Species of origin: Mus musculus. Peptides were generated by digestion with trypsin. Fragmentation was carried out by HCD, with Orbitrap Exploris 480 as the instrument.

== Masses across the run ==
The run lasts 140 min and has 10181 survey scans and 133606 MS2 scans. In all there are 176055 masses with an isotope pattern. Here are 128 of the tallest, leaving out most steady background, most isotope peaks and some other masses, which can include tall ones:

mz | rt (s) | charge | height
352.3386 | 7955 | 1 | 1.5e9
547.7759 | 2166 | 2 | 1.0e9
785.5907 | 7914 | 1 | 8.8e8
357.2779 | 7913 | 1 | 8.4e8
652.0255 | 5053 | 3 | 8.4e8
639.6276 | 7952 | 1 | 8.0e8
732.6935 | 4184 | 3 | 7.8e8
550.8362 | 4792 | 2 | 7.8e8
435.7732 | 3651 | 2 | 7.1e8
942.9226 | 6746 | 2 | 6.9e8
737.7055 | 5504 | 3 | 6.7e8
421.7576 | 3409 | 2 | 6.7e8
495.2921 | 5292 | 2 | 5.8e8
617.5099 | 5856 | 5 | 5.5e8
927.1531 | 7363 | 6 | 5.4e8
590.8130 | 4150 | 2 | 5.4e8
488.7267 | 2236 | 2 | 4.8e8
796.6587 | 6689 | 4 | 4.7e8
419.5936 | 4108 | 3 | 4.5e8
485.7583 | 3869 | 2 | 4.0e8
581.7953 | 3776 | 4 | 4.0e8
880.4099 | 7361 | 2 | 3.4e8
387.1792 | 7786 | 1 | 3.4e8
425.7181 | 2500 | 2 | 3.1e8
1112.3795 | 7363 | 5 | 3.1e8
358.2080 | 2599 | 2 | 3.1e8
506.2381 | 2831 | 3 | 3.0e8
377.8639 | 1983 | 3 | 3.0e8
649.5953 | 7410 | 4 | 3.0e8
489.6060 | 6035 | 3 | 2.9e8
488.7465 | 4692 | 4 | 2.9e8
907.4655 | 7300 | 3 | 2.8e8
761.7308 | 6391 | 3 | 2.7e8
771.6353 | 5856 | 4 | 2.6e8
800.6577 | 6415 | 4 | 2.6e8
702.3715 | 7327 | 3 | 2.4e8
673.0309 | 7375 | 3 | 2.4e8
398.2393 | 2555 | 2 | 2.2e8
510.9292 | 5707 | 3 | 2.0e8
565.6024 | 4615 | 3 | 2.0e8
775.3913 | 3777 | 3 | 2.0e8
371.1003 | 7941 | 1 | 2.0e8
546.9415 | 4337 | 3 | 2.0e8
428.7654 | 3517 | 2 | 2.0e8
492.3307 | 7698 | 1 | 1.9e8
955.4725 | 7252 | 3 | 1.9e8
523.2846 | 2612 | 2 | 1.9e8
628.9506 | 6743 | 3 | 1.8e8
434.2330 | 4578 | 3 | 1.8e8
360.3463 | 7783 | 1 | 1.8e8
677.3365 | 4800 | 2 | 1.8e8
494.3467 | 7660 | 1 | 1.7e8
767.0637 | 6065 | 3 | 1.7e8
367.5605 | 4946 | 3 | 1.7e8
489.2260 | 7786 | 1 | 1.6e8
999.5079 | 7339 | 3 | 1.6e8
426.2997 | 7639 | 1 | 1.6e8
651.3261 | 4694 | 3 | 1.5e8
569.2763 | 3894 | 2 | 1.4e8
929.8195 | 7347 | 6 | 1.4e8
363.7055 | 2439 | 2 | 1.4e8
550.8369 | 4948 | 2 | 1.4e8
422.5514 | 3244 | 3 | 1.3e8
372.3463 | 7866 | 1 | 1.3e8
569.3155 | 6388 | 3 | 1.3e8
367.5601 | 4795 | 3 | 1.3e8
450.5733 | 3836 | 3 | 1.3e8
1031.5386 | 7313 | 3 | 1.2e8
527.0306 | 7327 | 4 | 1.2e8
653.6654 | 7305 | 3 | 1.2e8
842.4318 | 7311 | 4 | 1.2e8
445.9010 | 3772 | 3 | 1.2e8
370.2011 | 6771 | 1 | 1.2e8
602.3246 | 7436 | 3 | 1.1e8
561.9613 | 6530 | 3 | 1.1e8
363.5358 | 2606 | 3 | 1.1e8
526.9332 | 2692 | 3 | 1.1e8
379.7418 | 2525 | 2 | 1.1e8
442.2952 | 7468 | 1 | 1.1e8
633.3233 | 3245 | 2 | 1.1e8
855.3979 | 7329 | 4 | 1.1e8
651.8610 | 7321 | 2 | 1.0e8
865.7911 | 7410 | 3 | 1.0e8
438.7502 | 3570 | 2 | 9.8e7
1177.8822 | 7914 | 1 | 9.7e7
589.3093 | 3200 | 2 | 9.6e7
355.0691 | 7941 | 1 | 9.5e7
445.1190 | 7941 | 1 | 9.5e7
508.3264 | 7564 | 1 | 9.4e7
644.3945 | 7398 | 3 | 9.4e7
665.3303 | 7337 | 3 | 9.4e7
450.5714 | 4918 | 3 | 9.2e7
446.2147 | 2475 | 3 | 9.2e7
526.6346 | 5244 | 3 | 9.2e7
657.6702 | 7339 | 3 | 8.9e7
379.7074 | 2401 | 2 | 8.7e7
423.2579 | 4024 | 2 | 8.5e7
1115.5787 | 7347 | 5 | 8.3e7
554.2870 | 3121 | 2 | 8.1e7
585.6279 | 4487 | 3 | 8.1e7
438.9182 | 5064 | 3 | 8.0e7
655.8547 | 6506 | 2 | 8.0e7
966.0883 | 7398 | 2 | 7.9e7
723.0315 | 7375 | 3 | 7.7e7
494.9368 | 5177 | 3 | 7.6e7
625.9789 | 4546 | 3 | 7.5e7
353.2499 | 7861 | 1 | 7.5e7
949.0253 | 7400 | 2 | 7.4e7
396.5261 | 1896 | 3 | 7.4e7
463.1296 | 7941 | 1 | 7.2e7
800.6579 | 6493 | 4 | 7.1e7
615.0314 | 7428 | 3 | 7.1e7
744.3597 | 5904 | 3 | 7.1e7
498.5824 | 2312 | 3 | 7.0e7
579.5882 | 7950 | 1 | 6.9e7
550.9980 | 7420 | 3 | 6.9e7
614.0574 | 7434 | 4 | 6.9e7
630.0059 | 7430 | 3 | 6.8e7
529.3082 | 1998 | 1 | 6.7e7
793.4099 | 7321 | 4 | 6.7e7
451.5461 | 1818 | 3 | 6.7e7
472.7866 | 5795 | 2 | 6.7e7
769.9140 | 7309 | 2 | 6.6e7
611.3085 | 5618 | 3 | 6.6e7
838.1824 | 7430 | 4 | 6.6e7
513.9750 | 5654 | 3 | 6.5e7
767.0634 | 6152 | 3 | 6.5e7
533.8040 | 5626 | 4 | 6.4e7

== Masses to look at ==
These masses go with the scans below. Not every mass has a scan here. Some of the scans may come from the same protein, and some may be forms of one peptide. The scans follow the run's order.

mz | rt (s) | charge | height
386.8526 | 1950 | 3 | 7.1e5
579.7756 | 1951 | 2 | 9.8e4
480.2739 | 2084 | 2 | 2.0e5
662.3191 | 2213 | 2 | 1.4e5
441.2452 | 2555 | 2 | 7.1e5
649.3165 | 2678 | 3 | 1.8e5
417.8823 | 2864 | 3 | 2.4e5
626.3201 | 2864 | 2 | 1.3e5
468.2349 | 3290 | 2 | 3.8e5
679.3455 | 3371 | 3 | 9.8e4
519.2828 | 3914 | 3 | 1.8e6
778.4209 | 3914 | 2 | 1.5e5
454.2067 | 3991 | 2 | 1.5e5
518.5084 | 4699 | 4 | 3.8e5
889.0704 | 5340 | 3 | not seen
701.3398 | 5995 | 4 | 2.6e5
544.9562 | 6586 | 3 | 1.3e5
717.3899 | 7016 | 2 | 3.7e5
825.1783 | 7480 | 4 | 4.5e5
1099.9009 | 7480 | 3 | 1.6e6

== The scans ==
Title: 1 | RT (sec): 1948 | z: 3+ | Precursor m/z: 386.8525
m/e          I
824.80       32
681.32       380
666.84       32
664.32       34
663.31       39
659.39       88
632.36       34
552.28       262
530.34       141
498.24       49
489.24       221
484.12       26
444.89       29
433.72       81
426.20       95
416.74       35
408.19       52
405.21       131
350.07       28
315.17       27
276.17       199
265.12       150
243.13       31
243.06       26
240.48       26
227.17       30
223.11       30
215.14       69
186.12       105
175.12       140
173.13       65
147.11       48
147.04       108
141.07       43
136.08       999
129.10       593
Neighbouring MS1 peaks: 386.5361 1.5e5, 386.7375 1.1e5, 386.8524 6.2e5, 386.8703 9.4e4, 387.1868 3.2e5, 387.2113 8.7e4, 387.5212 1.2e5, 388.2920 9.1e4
Candidate: YEGKEFETR
Est. probability: 99%
Protein: Splicing factor 3B subunit 2 (Sf3b2, Q3UJB0)
Explained peaks: imm Y at 136.08; y(1) at 175.12; internal GK at 186.12; a(2) at 265.12; y(2) at 276.17; internal EGK at 315.17; y(3) at 405.21; y(7)++ at 433.72; y(8)-H2O++ at 489.24; y(8)++ at 498.24; y(4) at 552.28; y(5)-H2O at 663.31; y(5) at 681.32

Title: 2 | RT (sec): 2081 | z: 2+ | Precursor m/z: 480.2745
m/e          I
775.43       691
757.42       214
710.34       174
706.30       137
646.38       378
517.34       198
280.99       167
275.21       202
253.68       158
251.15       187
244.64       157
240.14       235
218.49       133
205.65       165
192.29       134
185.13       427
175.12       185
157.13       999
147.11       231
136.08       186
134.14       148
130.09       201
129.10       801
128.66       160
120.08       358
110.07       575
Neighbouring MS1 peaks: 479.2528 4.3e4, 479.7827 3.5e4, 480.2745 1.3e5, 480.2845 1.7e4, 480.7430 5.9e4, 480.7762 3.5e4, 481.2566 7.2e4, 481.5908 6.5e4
Candidate: ALEELEKK
Est. probability: 99%
Protein: Nuclear autoantigen Sp-100 (Sp100, O35892) (or a close relative)
Explained peaks: y(1)-H2O at 129.10; y(1)-NH3 at 130.09; y(1) at 147.11; a(2) at 157.13; b(2) at 185.13; y(2) at 275.21; y(4) at 517.34; y(5) at 646.38; y(6)-H2O at 757.42; y(6) at 775.43

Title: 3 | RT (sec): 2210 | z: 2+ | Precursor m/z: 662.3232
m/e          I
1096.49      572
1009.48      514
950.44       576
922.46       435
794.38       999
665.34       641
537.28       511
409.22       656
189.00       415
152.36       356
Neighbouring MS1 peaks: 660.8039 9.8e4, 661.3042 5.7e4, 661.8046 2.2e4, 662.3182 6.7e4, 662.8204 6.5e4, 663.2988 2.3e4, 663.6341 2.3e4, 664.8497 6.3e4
Candidate: LGGSSQEQQSFR
Est. probability: 90%
Protein: Rho GTPase activating protein 4 (Arhgap4, B1AUY3)
Explained peaks: y(3) at 409.22; y(4) at 537.28; y(5) at 665.34; y(6) at 794.38; y(8) at 1009.48; y(9) at 1096.49

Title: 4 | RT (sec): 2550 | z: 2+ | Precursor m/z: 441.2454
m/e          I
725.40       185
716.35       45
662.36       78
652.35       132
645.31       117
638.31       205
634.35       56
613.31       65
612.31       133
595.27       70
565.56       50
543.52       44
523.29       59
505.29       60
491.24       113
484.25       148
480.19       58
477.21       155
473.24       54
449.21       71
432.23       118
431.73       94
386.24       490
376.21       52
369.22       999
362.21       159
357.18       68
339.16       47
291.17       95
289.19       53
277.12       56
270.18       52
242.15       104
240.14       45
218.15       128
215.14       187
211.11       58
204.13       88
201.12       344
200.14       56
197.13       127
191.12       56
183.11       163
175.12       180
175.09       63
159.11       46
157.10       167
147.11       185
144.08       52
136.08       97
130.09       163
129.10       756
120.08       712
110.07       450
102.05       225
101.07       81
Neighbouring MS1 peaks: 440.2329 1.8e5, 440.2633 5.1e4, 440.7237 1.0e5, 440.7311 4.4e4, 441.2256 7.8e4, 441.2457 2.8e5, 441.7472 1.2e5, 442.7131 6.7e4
Candidate: GVLQDPPR
Est. probability: 99%
Protein: Nuclear autoantigen Sp-100 (Sp100, O35892)
Explained peaks: imm Q at 101.07; a(2) at 129.10; b(2) at 157.10; y(1) at 175.12; b(3) at 270.18; internal LQD at 357.18; y(3) at 369.22; y(4) at 484.25; y(5) at 612.31; y(6) at 725.40

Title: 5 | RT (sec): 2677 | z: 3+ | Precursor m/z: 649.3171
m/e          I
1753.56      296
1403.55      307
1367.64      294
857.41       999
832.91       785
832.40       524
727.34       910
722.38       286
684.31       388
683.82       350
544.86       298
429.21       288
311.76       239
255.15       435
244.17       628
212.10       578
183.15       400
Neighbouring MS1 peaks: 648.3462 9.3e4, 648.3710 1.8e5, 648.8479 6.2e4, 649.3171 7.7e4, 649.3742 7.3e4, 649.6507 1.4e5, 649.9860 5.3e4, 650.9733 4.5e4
Candidate: GPGAPISPSTSHPQGPDSTR
Est. probability: 90%
Protein: Rho GTPase activating protein 4 (Arhgap4, B1AUY3)
Explained peaks: b(3) at 212.10; y(8)++ at 429.21; y(13)++ at 683.82; y(14)++ at 727.34; y(16)++ at 832.40; y(8) at 857.41

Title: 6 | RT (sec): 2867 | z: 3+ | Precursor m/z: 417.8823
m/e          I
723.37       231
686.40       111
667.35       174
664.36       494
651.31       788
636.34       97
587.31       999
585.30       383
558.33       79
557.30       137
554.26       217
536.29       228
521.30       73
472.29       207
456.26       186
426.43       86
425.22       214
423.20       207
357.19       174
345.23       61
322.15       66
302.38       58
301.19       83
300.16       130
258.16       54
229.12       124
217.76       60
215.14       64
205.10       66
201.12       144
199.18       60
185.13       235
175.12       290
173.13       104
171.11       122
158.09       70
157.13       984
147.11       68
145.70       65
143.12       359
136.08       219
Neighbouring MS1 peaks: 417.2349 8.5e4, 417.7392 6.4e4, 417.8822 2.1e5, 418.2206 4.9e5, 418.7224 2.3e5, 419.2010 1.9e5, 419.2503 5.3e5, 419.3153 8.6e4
Candidate: RAEVELEYSR
Est. probability: 99%
Protein: Rho GTPase activating protein 4 (Arhgap4, B1AUY3)
Explained peaks: imm Y at 136.08; y(1)-NH3 at 158.09; y(1) at 175.12; internal AEV at 300.16; b(3) at 357.19; y(3) at 425.22; b(4) at 456.26; y(4) at 554.26; a(5) at 557.30; b(5) at 585.30; y(5) at 667.35

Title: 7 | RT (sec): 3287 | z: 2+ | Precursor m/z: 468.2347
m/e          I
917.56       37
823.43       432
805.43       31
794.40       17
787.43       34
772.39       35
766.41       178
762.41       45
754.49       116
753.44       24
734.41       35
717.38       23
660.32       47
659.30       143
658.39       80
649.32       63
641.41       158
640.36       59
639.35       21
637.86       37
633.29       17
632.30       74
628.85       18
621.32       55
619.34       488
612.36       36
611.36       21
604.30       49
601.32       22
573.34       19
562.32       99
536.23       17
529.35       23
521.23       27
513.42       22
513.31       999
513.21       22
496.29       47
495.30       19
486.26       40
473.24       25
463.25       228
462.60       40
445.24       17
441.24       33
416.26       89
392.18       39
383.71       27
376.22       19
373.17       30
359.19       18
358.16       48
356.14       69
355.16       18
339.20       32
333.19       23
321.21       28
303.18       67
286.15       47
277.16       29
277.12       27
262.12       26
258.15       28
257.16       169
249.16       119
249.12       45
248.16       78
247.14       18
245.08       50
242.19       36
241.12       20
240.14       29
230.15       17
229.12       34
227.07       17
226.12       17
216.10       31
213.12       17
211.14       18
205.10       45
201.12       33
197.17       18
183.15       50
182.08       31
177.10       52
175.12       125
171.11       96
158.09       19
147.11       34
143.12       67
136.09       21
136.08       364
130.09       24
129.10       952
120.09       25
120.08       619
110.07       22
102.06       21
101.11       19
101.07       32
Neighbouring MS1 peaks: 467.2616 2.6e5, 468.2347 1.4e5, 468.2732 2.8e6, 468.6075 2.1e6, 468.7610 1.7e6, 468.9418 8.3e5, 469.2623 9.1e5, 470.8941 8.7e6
Candidate: LGSDLM(ox)QR
Est. probability: 90%
Protein: Isoform 2 of Inhibitor of nuclear factor kappa-B kinase-interacting protein (Ikbip, Q9DBZ1-2)
Explained peaks: imm Q at 101.07; a(2) at 143.12; y(1)-NH3 at 158.09; b(2) at 171.11; y(1) at 175.12; a(3) at 230.15; b(3)-H2O at 240.14; b(3) at 258.15; y(2)-NH3 at 286.15; y(2) at 303.18; b(4)-H2O at 355.16; b(4) at 373.17; b(5) at 486.26; b(6) at 633.29; y(5)-H2O at 660.32
Likely also present: KEDLYLKPIQR/3 at m/z 468.27, with y(3) at 416.26; y(4) at 513.31; y(5) at 641.41; b(5) at 649.32; y(6) at 754.49; b(6) at 762.41; y(7) at 917.56

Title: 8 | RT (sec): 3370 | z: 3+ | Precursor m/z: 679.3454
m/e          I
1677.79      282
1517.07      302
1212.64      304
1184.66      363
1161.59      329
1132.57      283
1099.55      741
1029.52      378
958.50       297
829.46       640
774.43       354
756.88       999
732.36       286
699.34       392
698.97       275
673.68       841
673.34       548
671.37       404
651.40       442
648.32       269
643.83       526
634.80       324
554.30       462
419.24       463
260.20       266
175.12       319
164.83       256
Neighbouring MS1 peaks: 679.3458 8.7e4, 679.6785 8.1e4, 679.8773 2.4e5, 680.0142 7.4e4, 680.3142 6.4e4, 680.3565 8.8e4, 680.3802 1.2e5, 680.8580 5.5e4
Candidate: QPIGQPEGPSSEGPGAKPFR
Est. probability: 90%
Protein: RalBP1-associated Eps domain-containing protein 2 (Reps2, Q80XA6)
Explained peaks: y(1) at 175.12; y(3) at 419.24; y(13)++ at 643.83; precursor-H2O+++ at 673.34; precursor-NH3+++ at 673.68; y(14)-H2O++ at 699.34; b(7)-H2O at 732.36; y(15)++ at 756.88; y(8) at 829.46; y(9) at 958.50; y(11) at 1132.57

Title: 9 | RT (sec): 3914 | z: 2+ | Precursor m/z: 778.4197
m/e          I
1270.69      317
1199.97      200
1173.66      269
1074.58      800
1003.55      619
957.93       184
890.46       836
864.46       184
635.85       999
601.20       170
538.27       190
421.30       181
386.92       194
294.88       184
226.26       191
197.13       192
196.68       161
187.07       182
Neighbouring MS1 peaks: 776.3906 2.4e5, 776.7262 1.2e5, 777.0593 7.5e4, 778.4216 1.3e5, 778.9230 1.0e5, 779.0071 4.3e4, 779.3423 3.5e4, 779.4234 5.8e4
Candidate: VGEPVALSEEERLK
Est. probability: 90%
Protein: Splicing factor 3B subunit 2 (Sf3b2, Q3UJB0)
Explained peaks: internal PV at 197.13; y(11)++ at 635.85; b(9)-H2O at 864.46; y(7) at 890.46; y(8) at 1003.55; y(9) at 1074.58; y(10) at 1173.66; y(11) at 1270.69

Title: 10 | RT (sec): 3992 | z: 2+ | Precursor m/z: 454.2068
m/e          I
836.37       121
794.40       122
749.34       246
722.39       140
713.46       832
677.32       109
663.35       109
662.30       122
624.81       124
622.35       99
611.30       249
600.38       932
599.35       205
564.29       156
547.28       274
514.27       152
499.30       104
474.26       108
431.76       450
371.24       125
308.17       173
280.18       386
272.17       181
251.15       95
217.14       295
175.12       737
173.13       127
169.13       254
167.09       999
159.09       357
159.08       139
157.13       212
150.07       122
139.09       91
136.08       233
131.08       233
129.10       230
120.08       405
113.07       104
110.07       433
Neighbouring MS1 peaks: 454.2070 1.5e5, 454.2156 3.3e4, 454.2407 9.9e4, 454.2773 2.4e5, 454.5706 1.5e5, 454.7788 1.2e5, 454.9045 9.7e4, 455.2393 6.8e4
Candidate: ASSDWWR
Est. probability: 99%
Protein: Rho GTPase activating protein 4 (Arhgap4, B1AUY3)
Explained peaks: a(2) at 131.08; b(2) at 159.08; imm W at 159.09; y(1) at 175.12; y(3) at 547.28; y(5) at 749.34; y(6) at 836.37

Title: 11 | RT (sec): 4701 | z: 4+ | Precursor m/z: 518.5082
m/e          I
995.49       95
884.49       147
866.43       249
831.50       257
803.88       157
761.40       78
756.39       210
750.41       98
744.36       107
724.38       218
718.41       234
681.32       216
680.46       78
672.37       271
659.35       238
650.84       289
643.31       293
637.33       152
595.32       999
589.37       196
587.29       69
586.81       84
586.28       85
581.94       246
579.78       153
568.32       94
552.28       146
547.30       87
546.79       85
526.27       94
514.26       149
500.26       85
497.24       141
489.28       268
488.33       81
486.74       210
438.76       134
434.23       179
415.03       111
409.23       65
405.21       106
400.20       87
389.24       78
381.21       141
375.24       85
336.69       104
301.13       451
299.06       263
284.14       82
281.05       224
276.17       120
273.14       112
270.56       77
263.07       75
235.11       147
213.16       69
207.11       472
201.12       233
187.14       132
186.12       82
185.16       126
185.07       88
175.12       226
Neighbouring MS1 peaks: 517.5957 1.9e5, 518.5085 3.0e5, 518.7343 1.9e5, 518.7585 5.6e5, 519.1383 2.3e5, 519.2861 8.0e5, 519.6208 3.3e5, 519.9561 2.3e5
Relative to scan 1, the neutral mass is about 912.47 Da heavier. Recurring here: that scan's y(1), y(2), y(3), y(4) and y(5).
Candidate: LTIHGDLYYEGKEFETR
Est. probability: 99%
Protein: Splicing factor 3B subunit 2 (Sf3b2, Q3UJB0)
Explained peaks: y(1) at 175.12; a(2) at 187.14; y(2) at 276.17; y(3) at 405.21; precursor-NH3++++ at 514.26; y(4) at 552.28; y(9)++ at 579.78; y(14)+++ at 581.94; b(6) at 637.33; y(5) at 681.32; b(7) at 750.41; y(13)++ at 803.88; y(7) at 866.43; y(8) at 995.49
Likely also present: RELDELKPWIEK/3 at m/z 519.29, with y(3) at 389.24; b(5) at 643.31; y(5) at 672.37; b(6) at 756.39; b(7) at 884.49

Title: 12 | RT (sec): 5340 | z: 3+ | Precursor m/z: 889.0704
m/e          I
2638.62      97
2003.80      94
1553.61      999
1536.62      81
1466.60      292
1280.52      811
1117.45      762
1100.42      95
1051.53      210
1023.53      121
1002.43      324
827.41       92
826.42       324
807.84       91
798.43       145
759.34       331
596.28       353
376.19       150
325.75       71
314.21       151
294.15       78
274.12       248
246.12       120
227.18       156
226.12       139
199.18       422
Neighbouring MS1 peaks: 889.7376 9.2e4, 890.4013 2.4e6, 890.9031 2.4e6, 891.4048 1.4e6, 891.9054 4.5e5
Candidate: RQENQGLPGAPGNSEQDFMSDLM(ox)K
Est. probability: 55%
Lower-ranked matches: RQENQGLPGAPGNSEQDFM(ox)SDLMK (prob. 5%)
Positional isomers that this scan does not fully resolve.
Protein: Amyloid beta A4 precursor protein-binding family B member 1-interacting protein (Apbb1ip, Q8R5A3), if the peptide is right
Explained peaks (first sequence): y(2) at 294.15; a(7) at 798.43; y(14)++ at 807.84; b(7) at 826.42; y(8) at 1002.43; b(10) at 1051.53

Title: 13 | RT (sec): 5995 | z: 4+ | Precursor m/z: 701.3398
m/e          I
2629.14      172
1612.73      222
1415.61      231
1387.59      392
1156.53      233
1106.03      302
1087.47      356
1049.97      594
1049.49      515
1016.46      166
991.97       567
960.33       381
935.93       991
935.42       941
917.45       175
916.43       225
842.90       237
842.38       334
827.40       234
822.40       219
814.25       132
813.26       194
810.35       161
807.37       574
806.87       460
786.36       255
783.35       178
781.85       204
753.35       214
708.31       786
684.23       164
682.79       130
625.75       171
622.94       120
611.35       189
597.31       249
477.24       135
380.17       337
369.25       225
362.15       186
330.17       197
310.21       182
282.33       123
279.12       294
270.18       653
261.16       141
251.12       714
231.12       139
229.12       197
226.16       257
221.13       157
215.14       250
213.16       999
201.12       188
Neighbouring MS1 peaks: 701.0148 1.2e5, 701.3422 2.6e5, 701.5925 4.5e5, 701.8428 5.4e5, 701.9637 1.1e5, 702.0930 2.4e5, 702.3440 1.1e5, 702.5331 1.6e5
Candidate: IVMFTIDIGEAPKGQDMETEAHQNK
Est. probability: 99%
Protein: Transmembrane emp24 domain-containing protein 2 (Tmed2, Q9R0Q3)
Explained peaks: b(2) at 213.16; y(2) at 261.16; internal TID at 330.17; internal HQN at 380.17; internal FTID at 477.24; y(5) at 597.31; y(14)++ at 806.87; y(14)++ M+1 at 807.37; y(7) at 827.40; y(15)++ at 842.38; y(17)++ at 935.42; y(18)++ at 991.97; y(19)++ at 1049.49; y(9) at 1087.47; y(20)++ at 1106.03; y(21)++ at 1156.53; y(12) at 1387.59; y(14) at 1612.73

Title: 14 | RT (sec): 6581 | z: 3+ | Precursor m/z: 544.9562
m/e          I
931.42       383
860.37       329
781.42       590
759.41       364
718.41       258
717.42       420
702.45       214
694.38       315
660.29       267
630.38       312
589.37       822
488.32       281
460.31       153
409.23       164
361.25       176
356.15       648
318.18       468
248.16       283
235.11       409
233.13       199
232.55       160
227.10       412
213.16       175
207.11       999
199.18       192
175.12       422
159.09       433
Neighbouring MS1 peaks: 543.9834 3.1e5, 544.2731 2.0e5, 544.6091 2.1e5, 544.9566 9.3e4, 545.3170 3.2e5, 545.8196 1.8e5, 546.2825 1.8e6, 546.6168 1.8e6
Candidate: MREWGAEALTSLIR
Est. probability: 90%
Protein: Protein MON2 homolog (Mon2, Q80TL7)
Explained peaks: imm W at 159.09; y(1) at 175.12; y(4) at 488.32; y(5) at 589.37; b(5) at 660.29; y(6) at 702.45; b(7) at 860.37; b(8) at 931.42

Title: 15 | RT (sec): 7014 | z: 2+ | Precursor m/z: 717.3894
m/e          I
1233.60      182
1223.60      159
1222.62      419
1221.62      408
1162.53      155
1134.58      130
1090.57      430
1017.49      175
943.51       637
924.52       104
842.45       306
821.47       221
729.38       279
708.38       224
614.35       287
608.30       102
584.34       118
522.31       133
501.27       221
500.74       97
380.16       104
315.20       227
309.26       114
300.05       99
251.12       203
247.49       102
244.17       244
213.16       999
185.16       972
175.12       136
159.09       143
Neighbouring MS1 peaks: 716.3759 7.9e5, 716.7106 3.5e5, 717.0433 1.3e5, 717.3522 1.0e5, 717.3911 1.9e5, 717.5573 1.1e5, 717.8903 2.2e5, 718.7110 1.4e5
Candidate: IVMFTIDIGEAPK
Est. probability: 99%
Protein: Transmembrane emp24 domain-containing protein 2 (Tmed2, Q9R0Q3)
Explained peaks: a(2) at 185.16; b(2) at 213.16; y(2) at 244.17; y(3) at 315.20; internal MFT at 380.16; y(5) at 501.27; y(6) at 614.35; precursor-H2O++ at 708.38; y(7) at 729.38; y(8) at 842.45; y(9) at 943.51; y(10) at 1090.57; y(11) at 1221.62; y(11) M+1 at 1222.62

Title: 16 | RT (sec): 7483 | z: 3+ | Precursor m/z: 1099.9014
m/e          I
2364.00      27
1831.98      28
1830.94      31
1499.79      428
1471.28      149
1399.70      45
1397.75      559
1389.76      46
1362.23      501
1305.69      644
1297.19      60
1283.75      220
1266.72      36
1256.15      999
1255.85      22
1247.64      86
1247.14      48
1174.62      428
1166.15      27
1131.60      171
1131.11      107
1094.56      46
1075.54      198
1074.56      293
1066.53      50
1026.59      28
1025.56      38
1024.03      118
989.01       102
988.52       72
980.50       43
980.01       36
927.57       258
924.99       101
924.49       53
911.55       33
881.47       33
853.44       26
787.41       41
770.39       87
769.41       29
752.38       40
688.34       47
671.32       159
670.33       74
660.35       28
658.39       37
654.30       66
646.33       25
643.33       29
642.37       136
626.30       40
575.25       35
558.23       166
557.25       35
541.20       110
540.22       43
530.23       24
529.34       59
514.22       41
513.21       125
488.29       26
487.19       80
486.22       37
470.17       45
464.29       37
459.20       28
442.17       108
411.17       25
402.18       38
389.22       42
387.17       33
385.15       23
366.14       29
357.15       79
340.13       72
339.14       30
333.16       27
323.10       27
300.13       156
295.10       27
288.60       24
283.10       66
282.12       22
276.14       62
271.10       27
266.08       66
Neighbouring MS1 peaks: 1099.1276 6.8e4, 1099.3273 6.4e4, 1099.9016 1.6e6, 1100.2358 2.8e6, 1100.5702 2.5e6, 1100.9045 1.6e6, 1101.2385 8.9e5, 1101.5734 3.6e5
Candidate: NGQGFALVYSITAQSTFNDLQDLREQILR
Est. probability: 99%
Protein: Ras-related protein Rap-1b (Rap1b, Q99JI6) (or a close relative)
Explained peaks: internal GFA at 276.14; b(3)-H2O at 282.12; b(3)-NH3 at 283.10; b(3) at 300.13; internal QGF at 333.16; b(4)-H2O at 339.14; b(4)-NH3 at 340.13; b(4) at 357.15; internal GFAL at 389.22; y(7)++ at 464.29; b(5)-NH3 at 487.19; y(4) at 529.34; b(6)-H2O at 557.25; b(6)-NH3 at 558.23; b(6) at 575.25; y(10)++ at 642.37; y(5) at 658.39; a(7) at 660.35; b(7)-H2O at 670.33; b(7)-NH3 at 671.32; b(7) at 688.34; b(8)-H2O at 769.41; b(8)-NH3 at 770.39; b(8) at 787.41; y(15)++ at 924.49; y(15)++ M+1 at 924.99; y(7) at 927.57; y(16)-NH3++ at 980.01; y(16)++ at 988.52; y(17)++ at 1024.03; y(8)-NH3 at 1025.56; y(18)++ at 1074.56; y(19)++ at 1131.11; y(20)++ at 1174.62; y(21)-H2O++ at 1247.14; y(21)-NH3++ at 1247.64; y(21)++ at 1256.15; y(10)-NH3 at 1266.72; y(10) at 1283.75; y(22)-NH3++ at 1297.19; y(22)++ at 1305.69; y(23)++ at 1362.23; y(24)++ at 1397.75; y(25)++ at 1471.28; y(26)++ at 1499.79; y(15)-NH3 at 1830.94

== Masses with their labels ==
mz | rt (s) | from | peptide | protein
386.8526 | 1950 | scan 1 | YEGKEFETR | Sf3b2
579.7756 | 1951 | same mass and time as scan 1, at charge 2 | YEGKEFETR | Sf3b2
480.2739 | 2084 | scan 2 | ALEELEKK | Sp100 (or a close relative)
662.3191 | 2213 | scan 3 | LGGSSQEQQSFR | Arhgap4
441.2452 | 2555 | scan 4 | GVLQDPPR | Sp100
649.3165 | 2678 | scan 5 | GPGAPISPSTSHPQGPDSTR | Arhgap4
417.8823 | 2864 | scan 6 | RAEVELEYSR | Arhgap4
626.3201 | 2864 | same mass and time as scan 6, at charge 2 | RAEVELEYSR | Arhgap4
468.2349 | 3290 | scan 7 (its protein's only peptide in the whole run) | LGSDLM(ox)QR | Ikbip (rests on one peptide)
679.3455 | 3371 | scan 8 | QPIGQPEGPSSEGPGAKPFR | Reps2
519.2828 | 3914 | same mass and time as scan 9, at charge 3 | VGEPVALSEEERLK | Sf3b2
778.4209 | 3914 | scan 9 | VGEPVALSEEERLK | Sf3b2
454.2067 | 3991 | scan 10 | ASSDWWR | Arhgap4
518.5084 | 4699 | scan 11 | LTIHGDLYYEGKEFETR | Sf3b2
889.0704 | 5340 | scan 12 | RQENQGLPGAPGNSEQDFMSDLM(ox)K (uncertain) | Apbb1ip, if the peptide is right
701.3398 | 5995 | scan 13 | IVMFTIDIGEAPKGQDMETEAHQNK | Tmed2
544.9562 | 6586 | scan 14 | MREWGAEALTSLIR | Mon2
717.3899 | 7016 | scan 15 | IVMFTIDIGEAPK | Tmed2
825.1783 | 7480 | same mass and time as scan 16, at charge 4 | NGQGFALVYSITAQSTFNDLQDLREQILR | Rap1b (or a close relative)
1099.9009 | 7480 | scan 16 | NGQGFALVYSITAQSTFNDLQDLREQILR | Rap1b (or a close relative)

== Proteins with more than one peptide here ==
- Scans 1, 9 and 11: 3 peptides of Splicing factor 3B subunit 2 (Sf3b2, Q3UJB0). These scans cover residues 135-148 and 567-583 of its 878 residues.
- Scans 2 and 4: 2 peptides of Nuclear autoantigen Sp-100 (Sp100, O35892). These scans cover residues 81-88 and 456-463 of its 482 residues. 1 of the peptides could also come from a close relative.
- Scans 3, 5, 6 and 10: 4 peptides of Rho GTPase activating protein 4 (Arhgap4, B1AUY3). These scans cover residues 56-65, 81-92, 800-806 and 943-962 of its 965 residues.
- Scans 13 and 15: 2 peptides of Transmembrane emp24 domain-containing protein 2 (Tmed2, Q9R0Q3). These scans cover residues 105-129 of its 201 residues.